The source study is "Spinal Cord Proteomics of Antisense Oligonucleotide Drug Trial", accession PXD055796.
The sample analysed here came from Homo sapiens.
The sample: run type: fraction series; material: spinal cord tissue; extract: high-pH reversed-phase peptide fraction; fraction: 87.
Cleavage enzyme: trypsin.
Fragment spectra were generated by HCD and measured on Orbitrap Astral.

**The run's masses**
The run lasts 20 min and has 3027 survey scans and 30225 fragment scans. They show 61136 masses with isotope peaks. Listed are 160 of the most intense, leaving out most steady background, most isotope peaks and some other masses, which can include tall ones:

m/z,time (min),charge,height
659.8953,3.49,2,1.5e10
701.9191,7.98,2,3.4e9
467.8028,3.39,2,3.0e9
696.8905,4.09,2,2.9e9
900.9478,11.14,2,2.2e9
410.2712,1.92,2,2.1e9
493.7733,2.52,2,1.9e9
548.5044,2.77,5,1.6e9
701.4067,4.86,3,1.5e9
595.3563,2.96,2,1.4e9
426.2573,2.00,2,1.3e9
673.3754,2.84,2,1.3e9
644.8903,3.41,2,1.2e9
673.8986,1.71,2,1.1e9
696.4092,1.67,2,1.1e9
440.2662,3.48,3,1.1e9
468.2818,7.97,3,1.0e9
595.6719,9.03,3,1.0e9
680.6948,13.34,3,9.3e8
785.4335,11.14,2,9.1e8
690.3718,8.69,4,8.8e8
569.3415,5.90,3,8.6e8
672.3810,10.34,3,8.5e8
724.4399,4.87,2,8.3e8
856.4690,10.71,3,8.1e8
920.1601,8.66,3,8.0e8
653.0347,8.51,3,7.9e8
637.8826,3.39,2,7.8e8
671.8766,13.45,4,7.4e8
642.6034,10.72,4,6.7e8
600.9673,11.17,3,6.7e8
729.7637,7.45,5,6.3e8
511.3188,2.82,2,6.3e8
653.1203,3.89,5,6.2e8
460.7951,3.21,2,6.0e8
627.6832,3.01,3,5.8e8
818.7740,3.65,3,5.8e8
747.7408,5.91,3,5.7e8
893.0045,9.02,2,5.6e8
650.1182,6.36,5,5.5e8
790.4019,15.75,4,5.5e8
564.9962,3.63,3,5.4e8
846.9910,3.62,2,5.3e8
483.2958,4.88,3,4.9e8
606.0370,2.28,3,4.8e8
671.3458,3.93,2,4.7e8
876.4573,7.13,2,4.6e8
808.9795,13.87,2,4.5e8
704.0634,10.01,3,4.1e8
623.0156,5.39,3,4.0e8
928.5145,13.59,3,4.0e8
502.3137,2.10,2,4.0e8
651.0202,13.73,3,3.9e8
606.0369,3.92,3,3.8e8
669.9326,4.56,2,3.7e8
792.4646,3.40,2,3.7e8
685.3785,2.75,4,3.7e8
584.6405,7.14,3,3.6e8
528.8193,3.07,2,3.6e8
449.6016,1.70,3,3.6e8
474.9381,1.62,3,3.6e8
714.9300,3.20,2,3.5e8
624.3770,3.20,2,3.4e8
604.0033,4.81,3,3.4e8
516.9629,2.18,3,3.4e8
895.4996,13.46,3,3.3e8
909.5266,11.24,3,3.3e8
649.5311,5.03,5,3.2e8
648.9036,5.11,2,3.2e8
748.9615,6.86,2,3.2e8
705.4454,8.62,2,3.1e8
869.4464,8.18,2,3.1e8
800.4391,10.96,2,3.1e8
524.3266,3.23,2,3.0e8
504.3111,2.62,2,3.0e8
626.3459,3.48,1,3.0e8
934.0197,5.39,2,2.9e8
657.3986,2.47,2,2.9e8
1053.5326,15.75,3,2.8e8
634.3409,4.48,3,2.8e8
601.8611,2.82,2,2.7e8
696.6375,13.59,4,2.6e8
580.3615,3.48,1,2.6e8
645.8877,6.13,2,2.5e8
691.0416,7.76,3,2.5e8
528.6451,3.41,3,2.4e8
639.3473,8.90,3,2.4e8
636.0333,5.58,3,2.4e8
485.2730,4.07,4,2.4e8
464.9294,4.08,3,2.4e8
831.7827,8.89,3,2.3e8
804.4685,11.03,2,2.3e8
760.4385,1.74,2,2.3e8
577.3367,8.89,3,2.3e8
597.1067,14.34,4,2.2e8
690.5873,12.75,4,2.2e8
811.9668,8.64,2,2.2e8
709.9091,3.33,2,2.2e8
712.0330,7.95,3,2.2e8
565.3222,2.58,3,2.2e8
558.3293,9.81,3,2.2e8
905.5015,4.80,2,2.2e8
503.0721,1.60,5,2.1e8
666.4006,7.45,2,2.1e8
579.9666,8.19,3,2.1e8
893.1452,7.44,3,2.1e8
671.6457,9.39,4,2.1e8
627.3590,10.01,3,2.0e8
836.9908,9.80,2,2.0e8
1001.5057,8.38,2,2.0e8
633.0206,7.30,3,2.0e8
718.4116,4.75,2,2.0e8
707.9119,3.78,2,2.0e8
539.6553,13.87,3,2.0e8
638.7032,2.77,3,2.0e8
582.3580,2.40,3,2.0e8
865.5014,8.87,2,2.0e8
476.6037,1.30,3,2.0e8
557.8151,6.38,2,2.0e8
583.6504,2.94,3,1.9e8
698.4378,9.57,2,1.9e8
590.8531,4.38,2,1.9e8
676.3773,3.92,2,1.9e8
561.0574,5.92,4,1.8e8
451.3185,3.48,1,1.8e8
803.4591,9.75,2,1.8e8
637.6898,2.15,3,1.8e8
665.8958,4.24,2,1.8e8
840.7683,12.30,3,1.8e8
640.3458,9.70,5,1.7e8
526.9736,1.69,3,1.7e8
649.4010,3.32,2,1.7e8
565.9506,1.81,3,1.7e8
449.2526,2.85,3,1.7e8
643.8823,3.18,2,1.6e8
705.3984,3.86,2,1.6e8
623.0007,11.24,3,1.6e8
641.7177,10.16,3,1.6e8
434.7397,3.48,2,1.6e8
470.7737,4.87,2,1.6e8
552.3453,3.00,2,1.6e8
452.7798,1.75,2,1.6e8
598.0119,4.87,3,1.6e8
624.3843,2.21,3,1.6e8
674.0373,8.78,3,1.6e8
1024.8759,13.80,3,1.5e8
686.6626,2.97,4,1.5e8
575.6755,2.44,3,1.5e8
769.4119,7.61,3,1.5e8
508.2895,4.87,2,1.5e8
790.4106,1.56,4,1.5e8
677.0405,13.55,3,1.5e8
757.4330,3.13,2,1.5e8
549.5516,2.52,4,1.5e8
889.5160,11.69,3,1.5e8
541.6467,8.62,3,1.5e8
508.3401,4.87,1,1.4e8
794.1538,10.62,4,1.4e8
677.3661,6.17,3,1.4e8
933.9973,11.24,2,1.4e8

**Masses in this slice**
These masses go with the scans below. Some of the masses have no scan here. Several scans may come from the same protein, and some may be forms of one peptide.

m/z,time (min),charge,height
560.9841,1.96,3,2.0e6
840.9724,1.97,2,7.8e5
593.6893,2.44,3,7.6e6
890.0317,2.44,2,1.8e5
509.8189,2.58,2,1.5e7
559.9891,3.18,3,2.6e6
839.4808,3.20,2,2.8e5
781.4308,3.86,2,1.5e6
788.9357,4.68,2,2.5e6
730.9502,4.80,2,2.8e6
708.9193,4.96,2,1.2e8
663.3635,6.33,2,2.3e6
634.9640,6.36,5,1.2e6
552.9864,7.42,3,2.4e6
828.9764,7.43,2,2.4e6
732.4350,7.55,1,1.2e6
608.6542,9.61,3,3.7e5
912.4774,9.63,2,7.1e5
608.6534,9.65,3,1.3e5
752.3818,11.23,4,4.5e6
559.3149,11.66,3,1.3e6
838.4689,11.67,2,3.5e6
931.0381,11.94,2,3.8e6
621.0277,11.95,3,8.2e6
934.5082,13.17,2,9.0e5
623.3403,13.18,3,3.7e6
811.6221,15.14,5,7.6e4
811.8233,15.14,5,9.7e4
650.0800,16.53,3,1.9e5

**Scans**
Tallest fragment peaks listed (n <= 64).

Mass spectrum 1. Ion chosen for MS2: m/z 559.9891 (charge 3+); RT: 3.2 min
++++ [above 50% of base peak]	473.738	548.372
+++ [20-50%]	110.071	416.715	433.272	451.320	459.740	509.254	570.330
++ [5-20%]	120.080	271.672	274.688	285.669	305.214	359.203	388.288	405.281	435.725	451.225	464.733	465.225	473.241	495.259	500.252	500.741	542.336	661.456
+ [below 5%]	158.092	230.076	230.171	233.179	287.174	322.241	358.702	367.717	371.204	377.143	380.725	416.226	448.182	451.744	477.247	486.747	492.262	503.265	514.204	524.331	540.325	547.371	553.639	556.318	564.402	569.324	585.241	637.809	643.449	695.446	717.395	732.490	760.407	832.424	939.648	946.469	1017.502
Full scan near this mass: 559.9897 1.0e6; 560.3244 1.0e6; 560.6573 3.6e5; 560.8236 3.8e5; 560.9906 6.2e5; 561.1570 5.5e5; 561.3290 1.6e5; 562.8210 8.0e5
Assignments:
451.320: y1
548.372: y2
274.688: y2++
661.456: y3
732.490: y4
433.272: b1
570.330: b2
285.669: b2++
717.395: b3
359.203: b3++
832.424: b4
416.715: b4++
946.469: b5
473.738: b5++
1017.502: b6
509.254: b6++
643.449: y3-H2O
464.733: b5-H2O++
465.225: b5-NH3++
500.252: b6-H2O++
500.741: b6-NH3++
405.281: a1
542.336: a2
230.076: int(N[+0.9840]N)
377.143: int(FN[+0.9840]N)
448.182: int(FN[+0.9840]NA)
514.204: int(HFN[+0.9840]N)
110.071: imm H
120.080: imm F
305.214: whole tag
Call: [+304.2071]-QHFN[+0.9840]NALPK[+304.2071]
Confidence in the match: high
Not ruled out: [+304.2071]-QHFNN[+0.9840]ALPK[+304.2071] - very low
Source protein: Serine/threonine-protein kinase DCLK2 (DCLK2, Q8N568)

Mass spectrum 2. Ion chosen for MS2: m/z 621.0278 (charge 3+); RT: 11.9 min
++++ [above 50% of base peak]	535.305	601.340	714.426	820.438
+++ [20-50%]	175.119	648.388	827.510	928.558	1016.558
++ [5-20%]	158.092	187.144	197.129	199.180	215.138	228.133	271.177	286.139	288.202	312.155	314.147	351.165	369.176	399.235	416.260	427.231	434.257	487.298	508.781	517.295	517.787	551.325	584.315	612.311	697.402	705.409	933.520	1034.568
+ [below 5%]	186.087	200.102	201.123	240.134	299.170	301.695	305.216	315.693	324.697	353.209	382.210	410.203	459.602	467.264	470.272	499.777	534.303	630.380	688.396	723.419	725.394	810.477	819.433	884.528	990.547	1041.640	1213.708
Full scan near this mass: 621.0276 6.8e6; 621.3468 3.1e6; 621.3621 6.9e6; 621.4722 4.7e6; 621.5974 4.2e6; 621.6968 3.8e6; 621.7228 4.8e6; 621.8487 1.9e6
Assignments:
175.119: y1
288.202: y2
416.260: y3
487.298: y4
601.340: y5
714.426: y6
827.510: y7
928.558: y8
1041.640: y9
434.257: b1
535.305: b2
648.388: b3
705.409: b4
820.438: b5
933.520: b6
1034.568: b7
158.092: y1-NH3
271.177: y2-NH3
399.235: y3-NH3
470.272: y4-NH3
584.315: y5-NH3
697.402: y6-NH3
810.477: y7-NH3
517.295: b2-H2O
630.380: b3-H2O
1016.558: b7-H2O
186.087: int(NA)
187.144: int(TI-CO)
197.129: int(TI-H2O)
200.102: int(AQ)
215.138: int(TI)
228.133: int(LN)
286.139: int(IGD)
299.170: int(LNA)
314.147: int(NAQ)
427.231: int(LNAQ)
305.216: whole tag
Call: [+304.2071]-ETIGDLTILNAQLR
Confidence in the match: very high
Source protein: Contactin-2 (CNTN2, Q02246)

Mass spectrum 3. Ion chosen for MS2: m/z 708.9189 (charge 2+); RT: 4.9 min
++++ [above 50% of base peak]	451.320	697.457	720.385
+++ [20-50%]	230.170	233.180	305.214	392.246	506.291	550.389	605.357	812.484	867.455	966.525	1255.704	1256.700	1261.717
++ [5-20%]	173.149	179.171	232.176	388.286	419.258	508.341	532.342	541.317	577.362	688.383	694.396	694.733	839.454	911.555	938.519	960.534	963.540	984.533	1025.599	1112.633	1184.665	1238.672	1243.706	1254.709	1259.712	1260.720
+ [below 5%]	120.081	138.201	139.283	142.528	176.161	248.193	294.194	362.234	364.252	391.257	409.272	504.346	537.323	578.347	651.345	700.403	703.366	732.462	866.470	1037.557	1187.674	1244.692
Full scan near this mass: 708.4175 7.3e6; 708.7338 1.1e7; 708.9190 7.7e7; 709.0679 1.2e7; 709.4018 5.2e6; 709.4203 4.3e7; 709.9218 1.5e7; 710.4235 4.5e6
Assignments:
451.320: y1
550.389: y2
697.457: y3
812.484: y4
911.555: y5
1025.599: y6
392.246: b1
506.291: b2
605.357: b3
720.385: b4
867.455: b5
966.525: b6
703.366: b4-NH3
364.252: a1
577.362: a3
839.454: a5
700.403: precursor-NH3++
120.081: imm F
305.214: whole tag
Call: [+304.2071]-SNVDFVK[+304.2071]
Confidence in the match: very high
Source protein: Heat shock 70 kDa protein 12A (HSPA12A, O43301)

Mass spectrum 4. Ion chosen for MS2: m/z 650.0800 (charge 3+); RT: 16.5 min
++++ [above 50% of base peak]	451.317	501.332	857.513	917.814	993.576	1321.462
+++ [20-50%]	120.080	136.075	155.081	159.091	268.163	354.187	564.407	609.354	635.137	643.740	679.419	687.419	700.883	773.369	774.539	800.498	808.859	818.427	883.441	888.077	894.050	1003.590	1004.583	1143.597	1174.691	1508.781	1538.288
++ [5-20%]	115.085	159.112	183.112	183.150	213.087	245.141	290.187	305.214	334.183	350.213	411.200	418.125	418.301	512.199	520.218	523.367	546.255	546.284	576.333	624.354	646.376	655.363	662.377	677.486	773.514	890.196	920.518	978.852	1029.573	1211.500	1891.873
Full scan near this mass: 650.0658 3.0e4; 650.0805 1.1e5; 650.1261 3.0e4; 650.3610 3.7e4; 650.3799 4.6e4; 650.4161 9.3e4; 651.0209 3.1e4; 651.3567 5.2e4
Assignments:
451.317: y1
564.407: y2
677.486: y3
774.539: y4
501.332: b2
687.419: b3
800.498: b4
857.513: b5
1004.583: b6
1174.691: b8
268.163: int(LGP)
120.080: imm F
159.091: imm W
305.214: whole tag
Call: [+304.2071]-PVWLGFLGPIIK[+304.2071]
Confidence in the match: very high
Source protein: Ceruloplasmin (CP, P00450)

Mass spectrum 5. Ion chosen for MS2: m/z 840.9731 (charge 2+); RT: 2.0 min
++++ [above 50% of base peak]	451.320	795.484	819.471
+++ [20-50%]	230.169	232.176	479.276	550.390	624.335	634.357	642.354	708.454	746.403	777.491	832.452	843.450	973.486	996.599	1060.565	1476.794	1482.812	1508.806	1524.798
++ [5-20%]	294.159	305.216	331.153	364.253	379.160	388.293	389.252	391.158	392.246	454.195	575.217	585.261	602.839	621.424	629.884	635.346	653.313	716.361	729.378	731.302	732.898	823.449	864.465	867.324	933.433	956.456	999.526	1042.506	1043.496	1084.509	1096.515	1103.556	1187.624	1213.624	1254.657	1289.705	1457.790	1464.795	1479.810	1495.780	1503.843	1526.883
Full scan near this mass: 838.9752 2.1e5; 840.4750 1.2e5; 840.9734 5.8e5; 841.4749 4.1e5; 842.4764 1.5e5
Assignments:
451.320: y1
550.390: y2
621.424: y3
708.454: y4
795.484: y5
1289.705: y9
392.246: b1
479.276: b2
642.354: b3
729.378: b4
973.486: b6
777.491: y5-H2O
624.335: b3-H2O
956.456: b6-NH3
1042.506: b7-H2O
1043.496: b7-NH3
1213.624: b9-NH3
364.253: a1
832.452: precursor-NH3++
305.216: whole tag
Call: [+304.2071]-SSYSR[+0.9840]SSAVK[+304.2071]
Confidence in the match: high
Source protein: Serine/threonine-protein kinase DCLK2 (DCLK2, Q8N568)

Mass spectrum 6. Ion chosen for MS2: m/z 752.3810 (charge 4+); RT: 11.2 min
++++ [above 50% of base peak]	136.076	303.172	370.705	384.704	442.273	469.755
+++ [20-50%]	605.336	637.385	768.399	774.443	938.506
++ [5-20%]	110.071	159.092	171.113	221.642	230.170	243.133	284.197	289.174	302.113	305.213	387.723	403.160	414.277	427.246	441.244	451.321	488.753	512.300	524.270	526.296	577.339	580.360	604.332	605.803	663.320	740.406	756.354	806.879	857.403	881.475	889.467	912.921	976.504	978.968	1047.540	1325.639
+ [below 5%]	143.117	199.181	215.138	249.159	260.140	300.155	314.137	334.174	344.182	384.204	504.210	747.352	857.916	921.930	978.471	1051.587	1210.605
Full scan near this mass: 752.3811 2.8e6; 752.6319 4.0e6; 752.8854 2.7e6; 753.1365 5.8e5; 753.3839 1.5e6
Assignments:
451.321: y1
580.360: y2
637.385: y3
774.443: y4
387.723: y4++
889.467: y5
976.504: y6
488.753: y6++
1047.540: y7
524.270: y7++
1210.605: y8
605.803: y8++
1325.639: y9
663.320: y9++
756.354: y10++
806.879: y11++
857.403: y12++
921.930: y13++
978.471: y14++
442.273: b1
221.642: b1++
605.336: b2
303.172: b2++
768.399: b3
384.704: b3++
881.475: b4
441.244: b4++
938.506: b5
469.755: b5++
1051.587: b6
526.296: b6++
747.352: y10-H2O++
912.921: y13-H2O++
414.277: a1
577.339: a2
740.406: a3
143.117: int(IG-CO)
171.113: int(IG)
215.138: int(IE-CO)
243.133: int(IE)
284.197: int(IGI)
302.113: int(WD)
334.174: int(YIG)
344.182: int(IET)
403.160: int(TWD)
504.210: int(TTWD)
110.071: imm H
136.076: imm Y
159.092: imm W
305.213: whole tag
978.968: y14++ M+1
Call: [+304.2071]-HYYIGIIETTWDYASDHGEK[+304.2071]
Confidence in the match: very high
Source protein: Ceruloplasmin (CP, P00450)

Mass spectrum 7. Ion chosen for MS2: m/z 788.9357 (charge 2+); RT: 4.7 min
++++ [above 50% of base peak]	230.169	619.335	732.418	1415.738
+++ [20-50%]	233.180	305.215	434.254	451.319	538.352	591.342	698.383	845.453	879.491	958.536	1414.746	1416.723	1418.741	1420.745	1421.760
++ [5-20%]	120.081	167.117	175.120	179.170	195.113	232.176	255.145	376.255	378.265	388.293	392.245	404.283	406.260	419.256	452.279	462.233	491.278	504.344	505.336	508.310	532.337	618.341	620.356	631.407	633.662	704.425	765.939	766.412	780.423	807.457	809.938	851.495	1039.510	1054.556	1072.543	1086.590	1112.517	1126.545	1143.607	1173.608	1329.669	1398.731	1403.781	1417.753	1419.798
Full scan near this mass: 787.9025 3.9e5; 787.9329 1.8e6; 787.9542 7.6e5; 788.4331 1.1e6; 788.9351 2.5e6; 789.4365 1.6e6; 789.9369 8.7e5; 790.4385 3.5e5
Assignments:
451.319: y1
538.352: y2
698.383: y3
845.453: y4
958.536: y5
1086.590: y6
1143.607: y7
434.254: b1
491.278: b2
619.335: b3
732.418: b4
879.491: b5
1039.510: b6
1126.545: b7
406.260: a1
591.342: a3
704.425: a4
851.495: a5
780.423: precursor-NH3++
120.081: imm F
305.215: whole tag
Call: [+304.2071]-EGQIFC[+57.0215]SK[+304.2071]
Confidence in the match: very high
Source protein: Serine/threonine-protein kinase DCLK2 (DCLK2, Q8N568)

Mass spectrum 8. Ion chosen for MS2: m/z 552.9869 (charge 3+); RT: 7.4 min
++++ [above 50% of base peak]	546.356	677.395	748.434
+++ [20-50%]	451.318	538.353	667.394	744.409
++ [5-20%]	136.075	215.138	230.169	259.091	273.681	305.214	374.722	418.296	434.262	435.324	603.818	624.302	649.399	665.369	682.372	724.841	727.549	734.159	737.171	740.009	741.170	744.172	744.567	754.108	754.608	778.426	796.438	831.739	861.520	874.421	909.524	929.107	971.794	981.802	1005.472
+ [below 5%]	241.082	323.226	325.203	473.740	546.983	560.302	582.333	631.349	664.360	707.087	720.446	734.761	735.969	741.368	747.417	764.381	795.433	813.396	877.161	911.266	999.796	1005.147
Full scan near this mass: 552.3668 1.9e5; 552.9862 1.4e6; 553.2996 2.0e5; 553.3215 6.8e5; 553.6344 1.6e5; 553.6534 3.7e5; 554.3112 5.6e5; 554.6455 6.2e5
Assignments:
451.318: y1
538.353: y2
667.394: y3
796.438: y4
909.524: y5
418.296: b1
546.356: b2
677.395: b3
748.434: b4
861.520: b5
778.426: y4-H2O
649.399: a3
546.983: precursor-H2O+++
241.082: int(EE-H2O)
259.091: int(EE)
305.214: whole tag
Call: [+304.2071]-LQMAIEESK[+304.2071]
Confidence in the match: very high
Source protein: Epsin-1 (EPN1, Q9Y6I3)

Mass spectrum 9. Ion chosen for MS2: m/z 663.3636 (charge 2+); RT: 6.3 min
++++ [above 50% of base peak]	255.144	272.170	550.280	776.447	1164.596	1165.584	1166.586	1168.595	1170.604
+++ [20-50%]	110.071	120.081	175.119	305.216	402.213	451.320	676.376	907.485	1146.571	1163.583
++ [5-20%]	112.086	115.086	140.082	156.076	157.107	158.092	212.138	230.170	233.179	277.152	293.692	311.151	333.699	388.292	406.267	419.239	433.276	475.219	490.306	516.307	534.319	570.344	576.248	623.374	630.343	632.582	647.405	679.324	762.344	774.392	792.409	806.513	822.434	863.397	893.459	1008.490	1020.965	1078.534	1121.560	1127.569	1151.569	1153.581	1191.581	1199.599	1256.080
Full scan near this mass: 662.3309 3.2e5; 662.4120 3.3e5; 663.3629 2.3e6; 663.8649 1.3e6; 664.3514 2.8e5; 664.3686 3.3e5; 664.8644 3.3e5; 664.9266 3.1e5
Assignments:
175.119: y1
272.170: y2
419.239: y3
550.280: y4
679.324: y5
792.409: y6
893.459: y7
433.276: b1
534.319: b2
647.405: b3
776.447: b4
907.485: b5
157.107: y1-H2O
158.092: y1-NH3
255.144: y2-NH3
402.213: y3-NH3
774.392: y6-H2O
516.307: b2-H2O
475.219: int(TLEM)
112.086: imm R-NH3
120.081: imm F
305.216: whole tag
Call: [+304.2071]-QTLEMFPR
Confidence in the match: very high
Source protein: Ceruloplasmin (CP, P00450)

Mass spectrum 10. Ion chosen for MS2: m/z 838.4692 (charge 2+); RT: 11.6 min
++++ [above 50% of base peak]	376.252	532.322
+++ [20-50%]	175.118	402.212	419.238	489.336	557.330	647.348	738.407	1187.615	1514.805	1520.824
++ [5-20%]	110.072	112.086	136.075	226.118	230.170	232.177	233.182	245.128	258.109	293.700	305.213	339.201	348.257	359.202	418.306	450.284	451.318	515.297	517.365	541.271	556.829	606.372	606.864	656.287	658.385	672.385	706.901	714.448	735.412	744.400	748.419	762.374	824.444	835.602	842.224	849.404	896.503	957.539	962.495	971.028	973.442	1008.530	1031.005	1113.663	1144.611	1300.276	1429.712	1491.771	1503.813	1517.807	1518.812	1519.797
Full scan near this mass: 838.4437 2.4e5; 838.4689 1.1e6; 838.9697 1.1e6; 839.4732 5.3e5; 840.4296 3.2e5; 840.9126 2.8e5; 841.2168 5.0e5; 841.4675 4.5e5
Assignments:
175.118: y1
419.238: y3
532.322: y4
647.348: y5
762.374: y6
849.404: y7
962.495: y8
1187.615: y10
376.252: b1
489.336: b2
714.448: b4
1144.611: b8
402.212: y3-NH3
515.297: y4-NH3
348.257: a1
226.118: int(PQ)
245.128: int(PF)
339.201: int(LPQ)
656.287: int(PQLSDD)
112.086: imm R-NH3
305.213: whole tag
Call: [+304.2071]-ALPQLSDDIPFR
Confidence in the match: very high
Source protein: Endoplasmic reticulum lectin 1 (ERLEC1, Q96DZ1)

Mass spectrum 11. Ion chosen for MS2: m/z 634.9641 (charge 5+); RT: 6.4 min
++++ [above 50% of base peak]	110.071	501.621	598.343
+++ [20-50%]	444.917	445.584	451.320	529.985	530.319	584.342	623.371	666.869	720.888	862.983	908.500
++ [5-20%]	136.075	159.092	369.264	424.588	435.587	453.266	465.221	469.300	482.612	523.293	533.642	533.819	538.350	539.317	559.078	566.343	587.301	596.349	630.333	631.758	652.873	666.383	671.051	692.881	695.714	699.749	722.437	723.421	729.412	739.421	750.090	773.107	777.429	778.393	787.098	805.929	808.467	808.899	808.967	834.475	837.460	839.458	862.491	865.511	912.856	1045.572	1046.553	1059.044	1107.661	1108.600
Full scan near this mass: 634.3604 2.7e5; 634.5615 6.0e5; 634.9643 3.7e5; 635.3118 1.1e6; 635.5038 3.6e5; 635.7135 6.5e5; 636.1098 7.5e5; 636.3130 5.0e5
Assignments:
451.320: y1
566.343: y2
623.371: y3
722.437: y4
837.460: y5
908.500: y6
1045.572: y7
523.293: y7++
720.888: y11++
777.429: y12++
862.491: y14++
369.264: b1++
469.300: b3++
533.819: b4++
598.343: b5++
666.869: b6++
444.917: b6+++
723.421: b7++
482.612: b7+++
501.621: b8+++
808.467: b9++
539.317: b9+++
671.051: b13+++
110.071: imm H
808.967: b9++ M+1
Call: [+304.2071]-K[+304.2071]AEEEHLGILGPQLHADVGDK[+304.2071] with an M+2 precursor
Confidence in the match: very high
Source protein: Ceruloplasmin (CP, P00450)

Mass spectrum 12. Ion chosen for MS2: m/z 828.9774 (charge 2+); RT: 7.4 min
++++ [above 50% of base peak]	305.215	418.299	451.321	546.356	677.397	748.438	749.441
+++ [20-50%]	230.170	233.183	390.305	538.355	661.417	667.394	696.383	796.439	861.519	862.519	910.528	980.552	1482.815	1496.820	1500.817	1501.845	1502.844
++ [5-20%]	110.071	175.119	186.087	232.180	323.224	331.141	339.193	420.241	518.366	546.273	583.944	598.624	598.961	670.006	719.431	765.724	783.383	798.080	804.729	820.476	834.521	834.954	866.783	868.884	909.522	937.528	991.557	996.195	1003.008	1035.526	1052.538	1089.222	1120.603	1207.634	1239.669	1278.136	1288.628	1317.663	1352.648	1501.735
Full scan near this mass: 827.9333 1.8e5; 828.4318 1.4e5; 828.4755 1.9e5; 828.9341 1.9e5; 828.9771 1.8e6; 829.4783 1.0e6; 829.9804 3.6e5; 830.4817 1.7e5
Same neutral mass as scan 8, at another charge and at about the same time. Recurring here: that scan's b3, b4, b5, y1, y2, y3, y4 and y5.
Assignments:
451.321: y1
538.355: y2
667.394: y3
796.439: y4
909.522: y5
980.552: y6
1239.669: y8
418.299: b1
546.356: b2
677.397: b3
748.438: b4
861.519: b5
390.305: a1
518.366: a2
331.141: int(QMA)
305.215: whole tag
Call: [+304.2071]-LQMAIEESK[+304.2071]
Confidence in the match: very high
Source protein: Epsin-1 (EPN1, Q9Y6I3)

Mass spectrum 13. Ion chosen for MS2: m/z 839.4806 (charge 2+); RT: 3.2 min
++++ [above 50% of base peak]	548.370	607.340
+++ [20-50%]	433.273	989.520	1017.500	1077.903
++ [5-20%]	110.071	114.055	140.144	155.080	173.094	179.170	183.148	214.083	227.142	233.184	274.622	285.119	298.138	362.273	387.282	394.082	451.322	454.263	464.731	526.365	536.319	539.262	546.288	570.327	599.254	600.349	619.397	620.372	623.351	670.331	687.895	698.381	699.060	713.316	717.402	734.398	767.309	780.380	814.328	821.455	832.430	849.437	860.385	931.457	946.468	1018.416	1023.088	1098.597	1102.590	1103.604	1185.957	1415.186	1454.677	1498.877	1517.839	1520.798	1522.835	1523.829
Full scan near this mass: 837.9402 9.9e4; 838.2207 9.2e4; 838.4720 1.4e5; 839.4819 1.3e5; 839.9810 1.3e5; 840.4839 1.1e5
The same neutral mass as scan 1, in a different charge state and at about the same time. Recurring here: scan 1's b1, b2, b3, b4, b5, b6, y1 and y2.
Assignments:
451.322: y1
548.370: y2
623.351: y8++
433.273: b1
570.327: b2
717.402: b3
832.430: b4
946.468: b5
1017.500: b6
464.731: b5-H2O++
989.520: a6
110.071: imm H
Call: [+304.2071]-QHFN[+0.9840]NALPK[+304.2071]
Confidence in the match: high
Not ruled out: [+304.2071]-QHFNN[+0.9840]ALPK[+304.2071] - very low
Source protein: Serine/threonine-protein kinase DCLK2 (DCLK2, Q8N568)

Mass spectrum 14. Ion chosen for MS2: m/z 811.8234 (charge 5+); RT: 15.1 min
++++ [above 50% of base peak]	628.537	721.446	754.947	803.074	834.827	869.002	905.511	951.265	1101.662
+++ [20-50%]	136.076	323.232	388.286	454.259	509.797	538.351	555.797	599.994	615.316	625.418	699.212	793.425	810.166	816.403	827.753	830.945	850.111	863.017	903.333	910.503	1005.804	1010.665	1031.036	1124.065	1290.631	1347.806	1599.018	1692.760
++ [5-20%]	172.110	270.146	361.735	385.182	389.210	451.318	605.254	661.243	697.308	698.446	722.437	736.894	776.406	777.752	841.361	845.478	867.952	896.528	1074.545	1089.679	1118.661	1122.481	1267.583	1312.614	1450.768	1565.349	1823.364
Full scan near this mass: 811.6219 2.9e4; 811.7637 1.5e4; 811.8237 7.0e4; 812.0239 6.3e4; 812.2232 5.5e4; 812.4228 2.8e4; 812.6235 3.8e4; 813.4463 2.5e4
Assignments:
451.318: y1
1347.806: y8
1031.036: y16++
905.511: b5
136.076: imm Y
Call: [+304.2071]-QMLDILVYEEQQQAAAGEAGPC[+57.0215]LEYLLQHK[+304.2071] with an M+1 precursor
Confidence in the match: very low
Not ruled out: [+304.2071]-EAAIC[+57.0215]RC[+57.0215]SQPLSGFSARC[+57.0215]LEDEHLLQAISK[+304.2071] - very low
Source protein: FHF complex subunit HOOK-interacting protein 2B (FHIP2B, Q86V87), if the peptide is right

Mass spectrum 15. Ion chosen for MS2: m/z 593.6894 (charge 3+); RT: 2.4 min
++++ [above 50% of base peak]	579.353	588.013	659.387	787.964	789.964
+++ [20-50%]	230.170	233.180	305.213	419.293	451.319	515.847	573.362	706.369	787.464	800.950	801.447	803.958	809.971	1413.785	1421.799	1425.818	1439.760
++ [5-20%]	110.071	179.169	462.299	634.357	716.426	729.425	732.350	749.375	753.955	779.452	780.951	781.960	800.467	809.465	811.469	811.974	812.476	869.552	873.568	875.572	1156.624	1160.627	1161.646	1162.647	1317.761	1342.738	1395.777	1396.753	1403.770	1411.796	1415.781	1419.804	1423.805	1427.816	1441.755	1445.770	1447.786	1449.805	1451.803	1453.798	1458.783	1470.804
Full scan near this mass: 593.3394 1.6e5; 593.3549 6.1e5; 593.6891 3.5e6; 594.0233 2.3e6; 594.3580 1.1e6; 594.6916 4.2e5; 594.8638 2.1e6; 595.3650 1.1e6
Assignments:
451.319: y1
515.847: y3++
573.362: y4++
1317.761: y6
659.387: y6++
462.299: b1
749.375: b4
732.350: b4-NH3
588.013: precursor-NH3+++
305.213: whole tag
Call: [+304.2071]-R[+0.9840]GDDFK[+304.2071]K[+304.2071]
Confidence in the match: high
Source protein: UBX domain-containing protein 4 (UBXN4, Q92575)

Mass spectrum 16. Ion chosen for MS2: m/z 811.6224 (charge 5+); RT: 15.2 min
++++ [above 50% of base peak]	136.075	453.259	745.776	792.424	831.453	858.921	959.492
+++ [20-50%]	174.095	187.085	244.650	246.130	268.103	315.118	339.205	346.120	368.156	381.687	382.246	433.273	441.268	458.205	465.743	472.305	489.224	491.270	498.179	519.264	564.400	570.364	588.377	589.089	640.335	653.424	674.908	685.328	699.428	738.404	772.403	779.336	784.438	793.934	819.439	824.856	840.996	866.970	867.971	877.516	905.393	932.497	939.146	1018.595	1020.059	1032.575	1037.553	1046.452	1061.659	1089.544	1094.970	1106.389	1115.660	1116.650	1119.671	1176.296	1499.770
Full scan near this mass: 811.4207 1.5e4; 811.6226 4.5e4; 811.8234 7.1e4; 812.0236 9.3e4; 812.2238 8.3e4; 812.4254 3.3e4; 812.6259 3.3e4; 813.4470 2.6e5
Assignments:
588.377: y2
831.453: y11++
866.970: y12++
640.335: y14+++
433.273: b1
792.424: b4
1018.595: b6
570.364: y2-H2O
793.934: y10-H2O++
136.075: imm Y
Call: [+304.2071]-QMLDILVYEEQQQAAAGEAGPC[+57.0215]LEYLLQHK[+304.2071]
Confidence in the match: low
Source protein: FHF complex subunit HOOK-interacting protein 2B (FHIP2B, Q86V87), if the peptide is right

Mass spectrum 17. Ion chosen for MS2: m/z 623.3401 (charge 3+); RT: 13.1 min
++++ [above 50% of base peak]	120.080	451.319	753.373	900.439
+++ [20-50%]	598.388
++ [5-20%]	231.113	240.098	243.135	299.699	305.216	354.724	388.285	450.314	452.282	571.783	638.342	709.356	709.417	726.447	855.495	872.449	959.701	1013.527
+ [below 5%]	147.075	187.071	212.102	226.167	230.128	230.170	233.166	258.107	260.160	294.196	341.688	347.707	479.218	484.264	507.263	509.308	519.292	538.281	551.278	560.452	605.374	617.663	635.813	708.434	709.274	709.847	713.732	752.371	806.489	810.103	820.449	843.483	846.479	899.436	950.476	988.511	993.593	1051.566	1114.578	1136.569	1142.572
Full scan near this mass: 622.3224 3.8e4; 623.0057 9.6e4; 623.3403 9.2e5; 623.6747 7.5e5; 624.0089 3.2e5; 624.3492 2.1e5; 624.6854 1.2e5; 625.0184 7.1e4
Assignments:
451.319: y1
226.167: y1++
598.388: y2
299.699: y2++
726.447: y3
855.495: y4
452.282: b1
509.308: b2
638.342: b3
753.373: b4
900.439: b5
1013.527: b6
1142.572: b7
708.434: y3-H2O
709.417: y3-NH3
872.449: a5
1114.578: a7
617.663: precursor-NH3+++
187.071: int(GE)
240.098: int(EQ-H2O)
243.135: int(IE)
258.107: int(EQ)
120.080: imm F
305.216: whole tag
Call: [+304.2071]-FGEDFIEQFK[+304.2071]
Confidence in the match: very high
Source protein: Heat shock 70 kDa protein 12A (HSPA12A, O43301)

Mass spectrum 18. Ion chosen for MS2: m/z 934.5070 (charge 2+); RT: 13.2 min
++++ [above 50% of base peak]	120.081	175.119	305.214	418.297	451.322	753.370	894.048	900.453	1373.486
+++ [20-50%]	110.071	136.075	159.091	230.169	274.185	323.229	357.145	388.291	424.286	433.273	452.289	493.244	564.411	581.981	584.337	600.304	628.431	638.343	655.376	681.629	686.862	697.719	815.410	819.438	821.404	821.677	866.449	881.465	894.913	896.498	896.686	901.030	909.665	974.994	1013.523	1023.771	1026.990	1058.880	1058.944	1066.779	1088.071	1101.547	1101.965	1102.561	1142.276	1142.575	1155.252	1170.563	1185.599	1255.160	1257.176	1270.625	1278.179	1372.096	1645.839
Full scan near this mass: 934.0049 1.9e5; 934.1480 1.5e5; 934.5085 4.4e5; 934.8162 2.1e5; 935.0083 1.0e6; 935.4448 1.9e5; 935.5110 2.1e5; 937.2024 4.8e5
Same neutral mass as scan 17, at another charge and at about the same time. Shared peaks include scan 17's b1, b3, b4, b5, b6, b7 and y1.
Assignments:
451.322: y1
452.289: b1
638.343: b3
753.370: b4
900.453: b5
1013.523: b6
1142.575: b7
1270.625: b8
424.286: a1
120.081: imm F
305.214: whole tag
Call: [+304.2071]-FGEDFIEQFK[+304.2071]
Confidence in the match: very high
Source protein: Heat shock 70 kDa protein 12A (HSPA12A, O43301)

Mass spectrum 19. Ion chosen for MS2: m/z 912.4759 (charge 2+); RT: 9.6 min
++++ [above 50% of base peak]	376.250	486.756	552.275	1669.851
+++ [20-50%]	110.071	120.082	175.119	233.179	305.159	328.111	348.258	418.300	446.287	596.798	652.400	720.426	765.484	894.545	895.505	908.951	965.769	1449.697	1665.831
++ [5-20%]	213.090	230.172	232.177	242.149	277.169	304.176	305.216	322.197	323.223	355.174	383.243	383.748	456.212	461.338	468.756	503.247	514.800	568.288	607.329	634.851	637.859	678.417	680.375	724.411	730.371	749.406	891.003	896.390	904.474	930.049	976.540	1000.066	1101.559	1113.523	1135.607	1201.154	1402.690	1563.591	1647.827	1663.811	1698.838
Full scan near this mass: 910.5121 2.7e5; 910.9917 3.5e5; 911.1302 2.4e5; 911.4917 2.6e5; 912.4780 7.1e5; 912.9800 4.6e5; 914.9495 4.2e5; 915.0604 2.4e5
Assignments:
175.119: y1
552.275: y4
376.250: b1
652.400: b3
765.484: b4
304.176: y2-H2O
305.159: y2-NH3
348.258: a1
461.338: a2
120.082: imm F
305.216: whole tag
Call: [+304.2071]-ALYLQYTDETFR
Confidence in the match: high
Source protein: Ceruloplasmin (CP, P00450)

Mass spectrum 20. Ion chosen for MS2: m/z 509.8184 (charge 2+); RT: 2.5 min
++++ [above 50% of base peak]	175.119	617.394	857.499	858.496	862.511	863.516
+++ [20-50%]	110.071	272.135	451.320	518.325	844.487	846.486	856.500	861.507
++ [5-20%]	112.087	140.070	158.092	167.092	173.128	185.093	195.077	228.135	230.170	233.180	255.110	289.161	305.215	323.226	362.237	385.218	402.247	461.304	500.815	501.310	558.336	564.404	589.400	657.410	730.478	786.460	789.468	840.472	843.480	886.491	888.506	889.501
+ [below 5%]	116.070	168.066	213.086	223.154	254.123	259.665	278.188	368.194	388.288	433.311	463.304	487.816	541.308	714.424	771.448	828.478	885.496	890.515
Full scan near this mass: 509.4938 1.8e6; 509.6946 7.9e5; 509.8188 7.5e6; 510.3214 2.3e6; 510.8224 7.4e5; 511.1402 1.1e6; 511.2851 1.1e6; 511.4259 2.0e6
Assignments:
175.119: y1
289.161: y2
402.247: y3
501.310: y4
558.336: y5
657.410: y6
362.237: b1
461.304: b2
518.325: b3
617.394: b4
730.478: b5
158.092: y1-NH3
272.135: y2-NH3
385.218: y3-NH3
541.308: y5-NH3
433.311: a2
589.400: a4
500.815: precursor-H2O++
112.087: imm R-NH3
305.215: whole tag
Call: [+304.2071]-GVGVLNR
Confidence in the match: very high
Source protein: Heat shock 70 kDa protein 12A (HSPA12A, O43301) (or a close relative)

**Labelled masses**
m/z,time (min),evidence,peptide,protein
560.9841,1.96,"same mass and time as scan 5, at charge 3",[+304.2071]-SSYSR[+0.9840]SSAVK[+304.2071],DCLK2
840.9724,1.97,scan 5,[+304.2071]-SSYSR[+0.9840]SSAVK[+304.2071],DCLK2
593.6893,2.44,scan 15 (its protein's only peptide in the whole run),[+304.2071]-R[+0.9840]GDDFK[+304.2071]K[+304.2071],UBXN4 (rests on one peptide)
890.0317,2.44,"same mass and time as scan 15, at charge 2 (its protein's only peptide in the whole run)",[+304.2071]-R[+0.9840]GDDFK[+304.2071]K[+304.2071],UBXN4 (rests on one peptide)
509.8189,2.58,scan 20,[+304.2071]-GVGVLNR,HSPA12A (or a close relative)
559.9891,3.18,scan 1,[+304.2071]-QHFN[+0.9840]NALPK[+304.2071] (site uncertain),DCLK2
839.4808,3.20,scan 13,[+304.2071]-QHFN[+0.9840]NALPK[+304.2071] (site uncertain),DCLK2
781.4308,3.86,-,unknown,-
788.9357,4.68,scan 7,[+304.2071]-EGQIFC[+57.0215]SK[+304.2071],DCLK2
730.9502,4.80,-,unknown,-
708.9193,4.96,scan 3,[+304.2071]-SNVDFVK[+304.2071],HSPA12A
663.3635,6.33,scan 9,[+304.2071]-QTLEMFPR,CP
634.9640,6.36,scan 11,[+304.2071]-K[+304.2071]AEEEHLGILGPQLHADVGDK[+304.2071] with an M+2 precursor,CP
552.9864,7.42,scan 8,[+304.2071]-LQMAIEESK[+304.2071],EPN1
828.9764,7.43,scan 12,[+304.2071]-LQMAIEESK[+304.2071],EPN1
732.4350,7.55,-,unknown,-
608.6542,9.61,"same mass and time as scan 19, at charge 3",[+304.2071]-ALYLQYTDETFR,CP
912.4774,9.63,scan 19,[+304.2071]-ALYLQYTDETFR,CP
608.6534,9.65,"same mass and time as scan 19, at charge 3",[+304.2071]-ALYLQYTDETFR,CP
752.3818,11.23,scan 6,[+304.2071]-HYYIGIIETTWDYASDHGEK[+304.2071],CP
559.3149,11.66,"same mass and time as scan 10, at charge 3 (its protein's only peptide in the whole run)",[+304.2071]-ALPQLSDDIPFR,ERLEC1 (rests on one peptide)
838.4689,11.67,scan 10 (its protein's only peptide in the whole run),[+304.2071]-ALPQLSDDIPFR,ERLEC1 (rests on one peptide)
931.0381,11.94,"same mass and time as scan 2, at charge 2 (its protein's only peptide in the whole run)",[+304.2071]-ETIGDLTILNAQLR,CNTN2 (rests on one peptide)
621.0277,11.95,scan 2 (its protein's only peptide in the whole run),[+304.2071]-ETIGDLTILNAQLR,CNTN2 (rests on one peptide)
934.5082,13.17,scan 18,[+304.2071]-FGEDFIEQFK[+304.2071],HSPA12A
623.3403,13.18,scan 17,[+304.2071]-FGEDFIEQFK[+304.2071],HSPA12A
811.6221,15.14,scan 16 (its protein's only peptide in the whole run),[+304.2071]-QMLDILVYEEQQQAAAGEAGPC[+57.0215]LEYLLQHK[+304.2071] (uncertain),"FHIP2B, if the peptide is right (rests on one peptide)"
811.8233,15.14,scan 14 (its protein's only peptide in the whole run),[+304.2071]-QMLDILVYEEQQQAAAGEAGPC[+57.0215]LEYLLQHK[+304.2071] with an M+1 precursor (only a guess),"FHIP2B, if the peptide is right (rests on one peptide)"
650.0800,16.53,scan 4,[+304.2071]-PVWLGFLGPIIK[+304.2071],CP

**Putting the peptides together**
- Scans 1, 5, 7 and 13: 3 peptides of Serine/threonine-protein kinase DCLK2 (DCLK2, Q8N568). These scans cover residues 293-302, 671-679 and 698-705 of its 766 residues.
- Scans 3, 17, 18 and 20: 3 peptides of Heat shock 70 kDa protein 12A (HSPA12A, O43301). These scans cover residues 363-372, 428-434 and 538-544 of its 675 residues. 1 of the peptides could also come from a close relative.
- Scans 4, 6, 9, 11 and 19: 5 peptides of Ceruloplasmin (CP, P00450). These scans cover residues 23-42, 70-81, 87-98, 799-819 and 1024-1031 of its 1065 residues.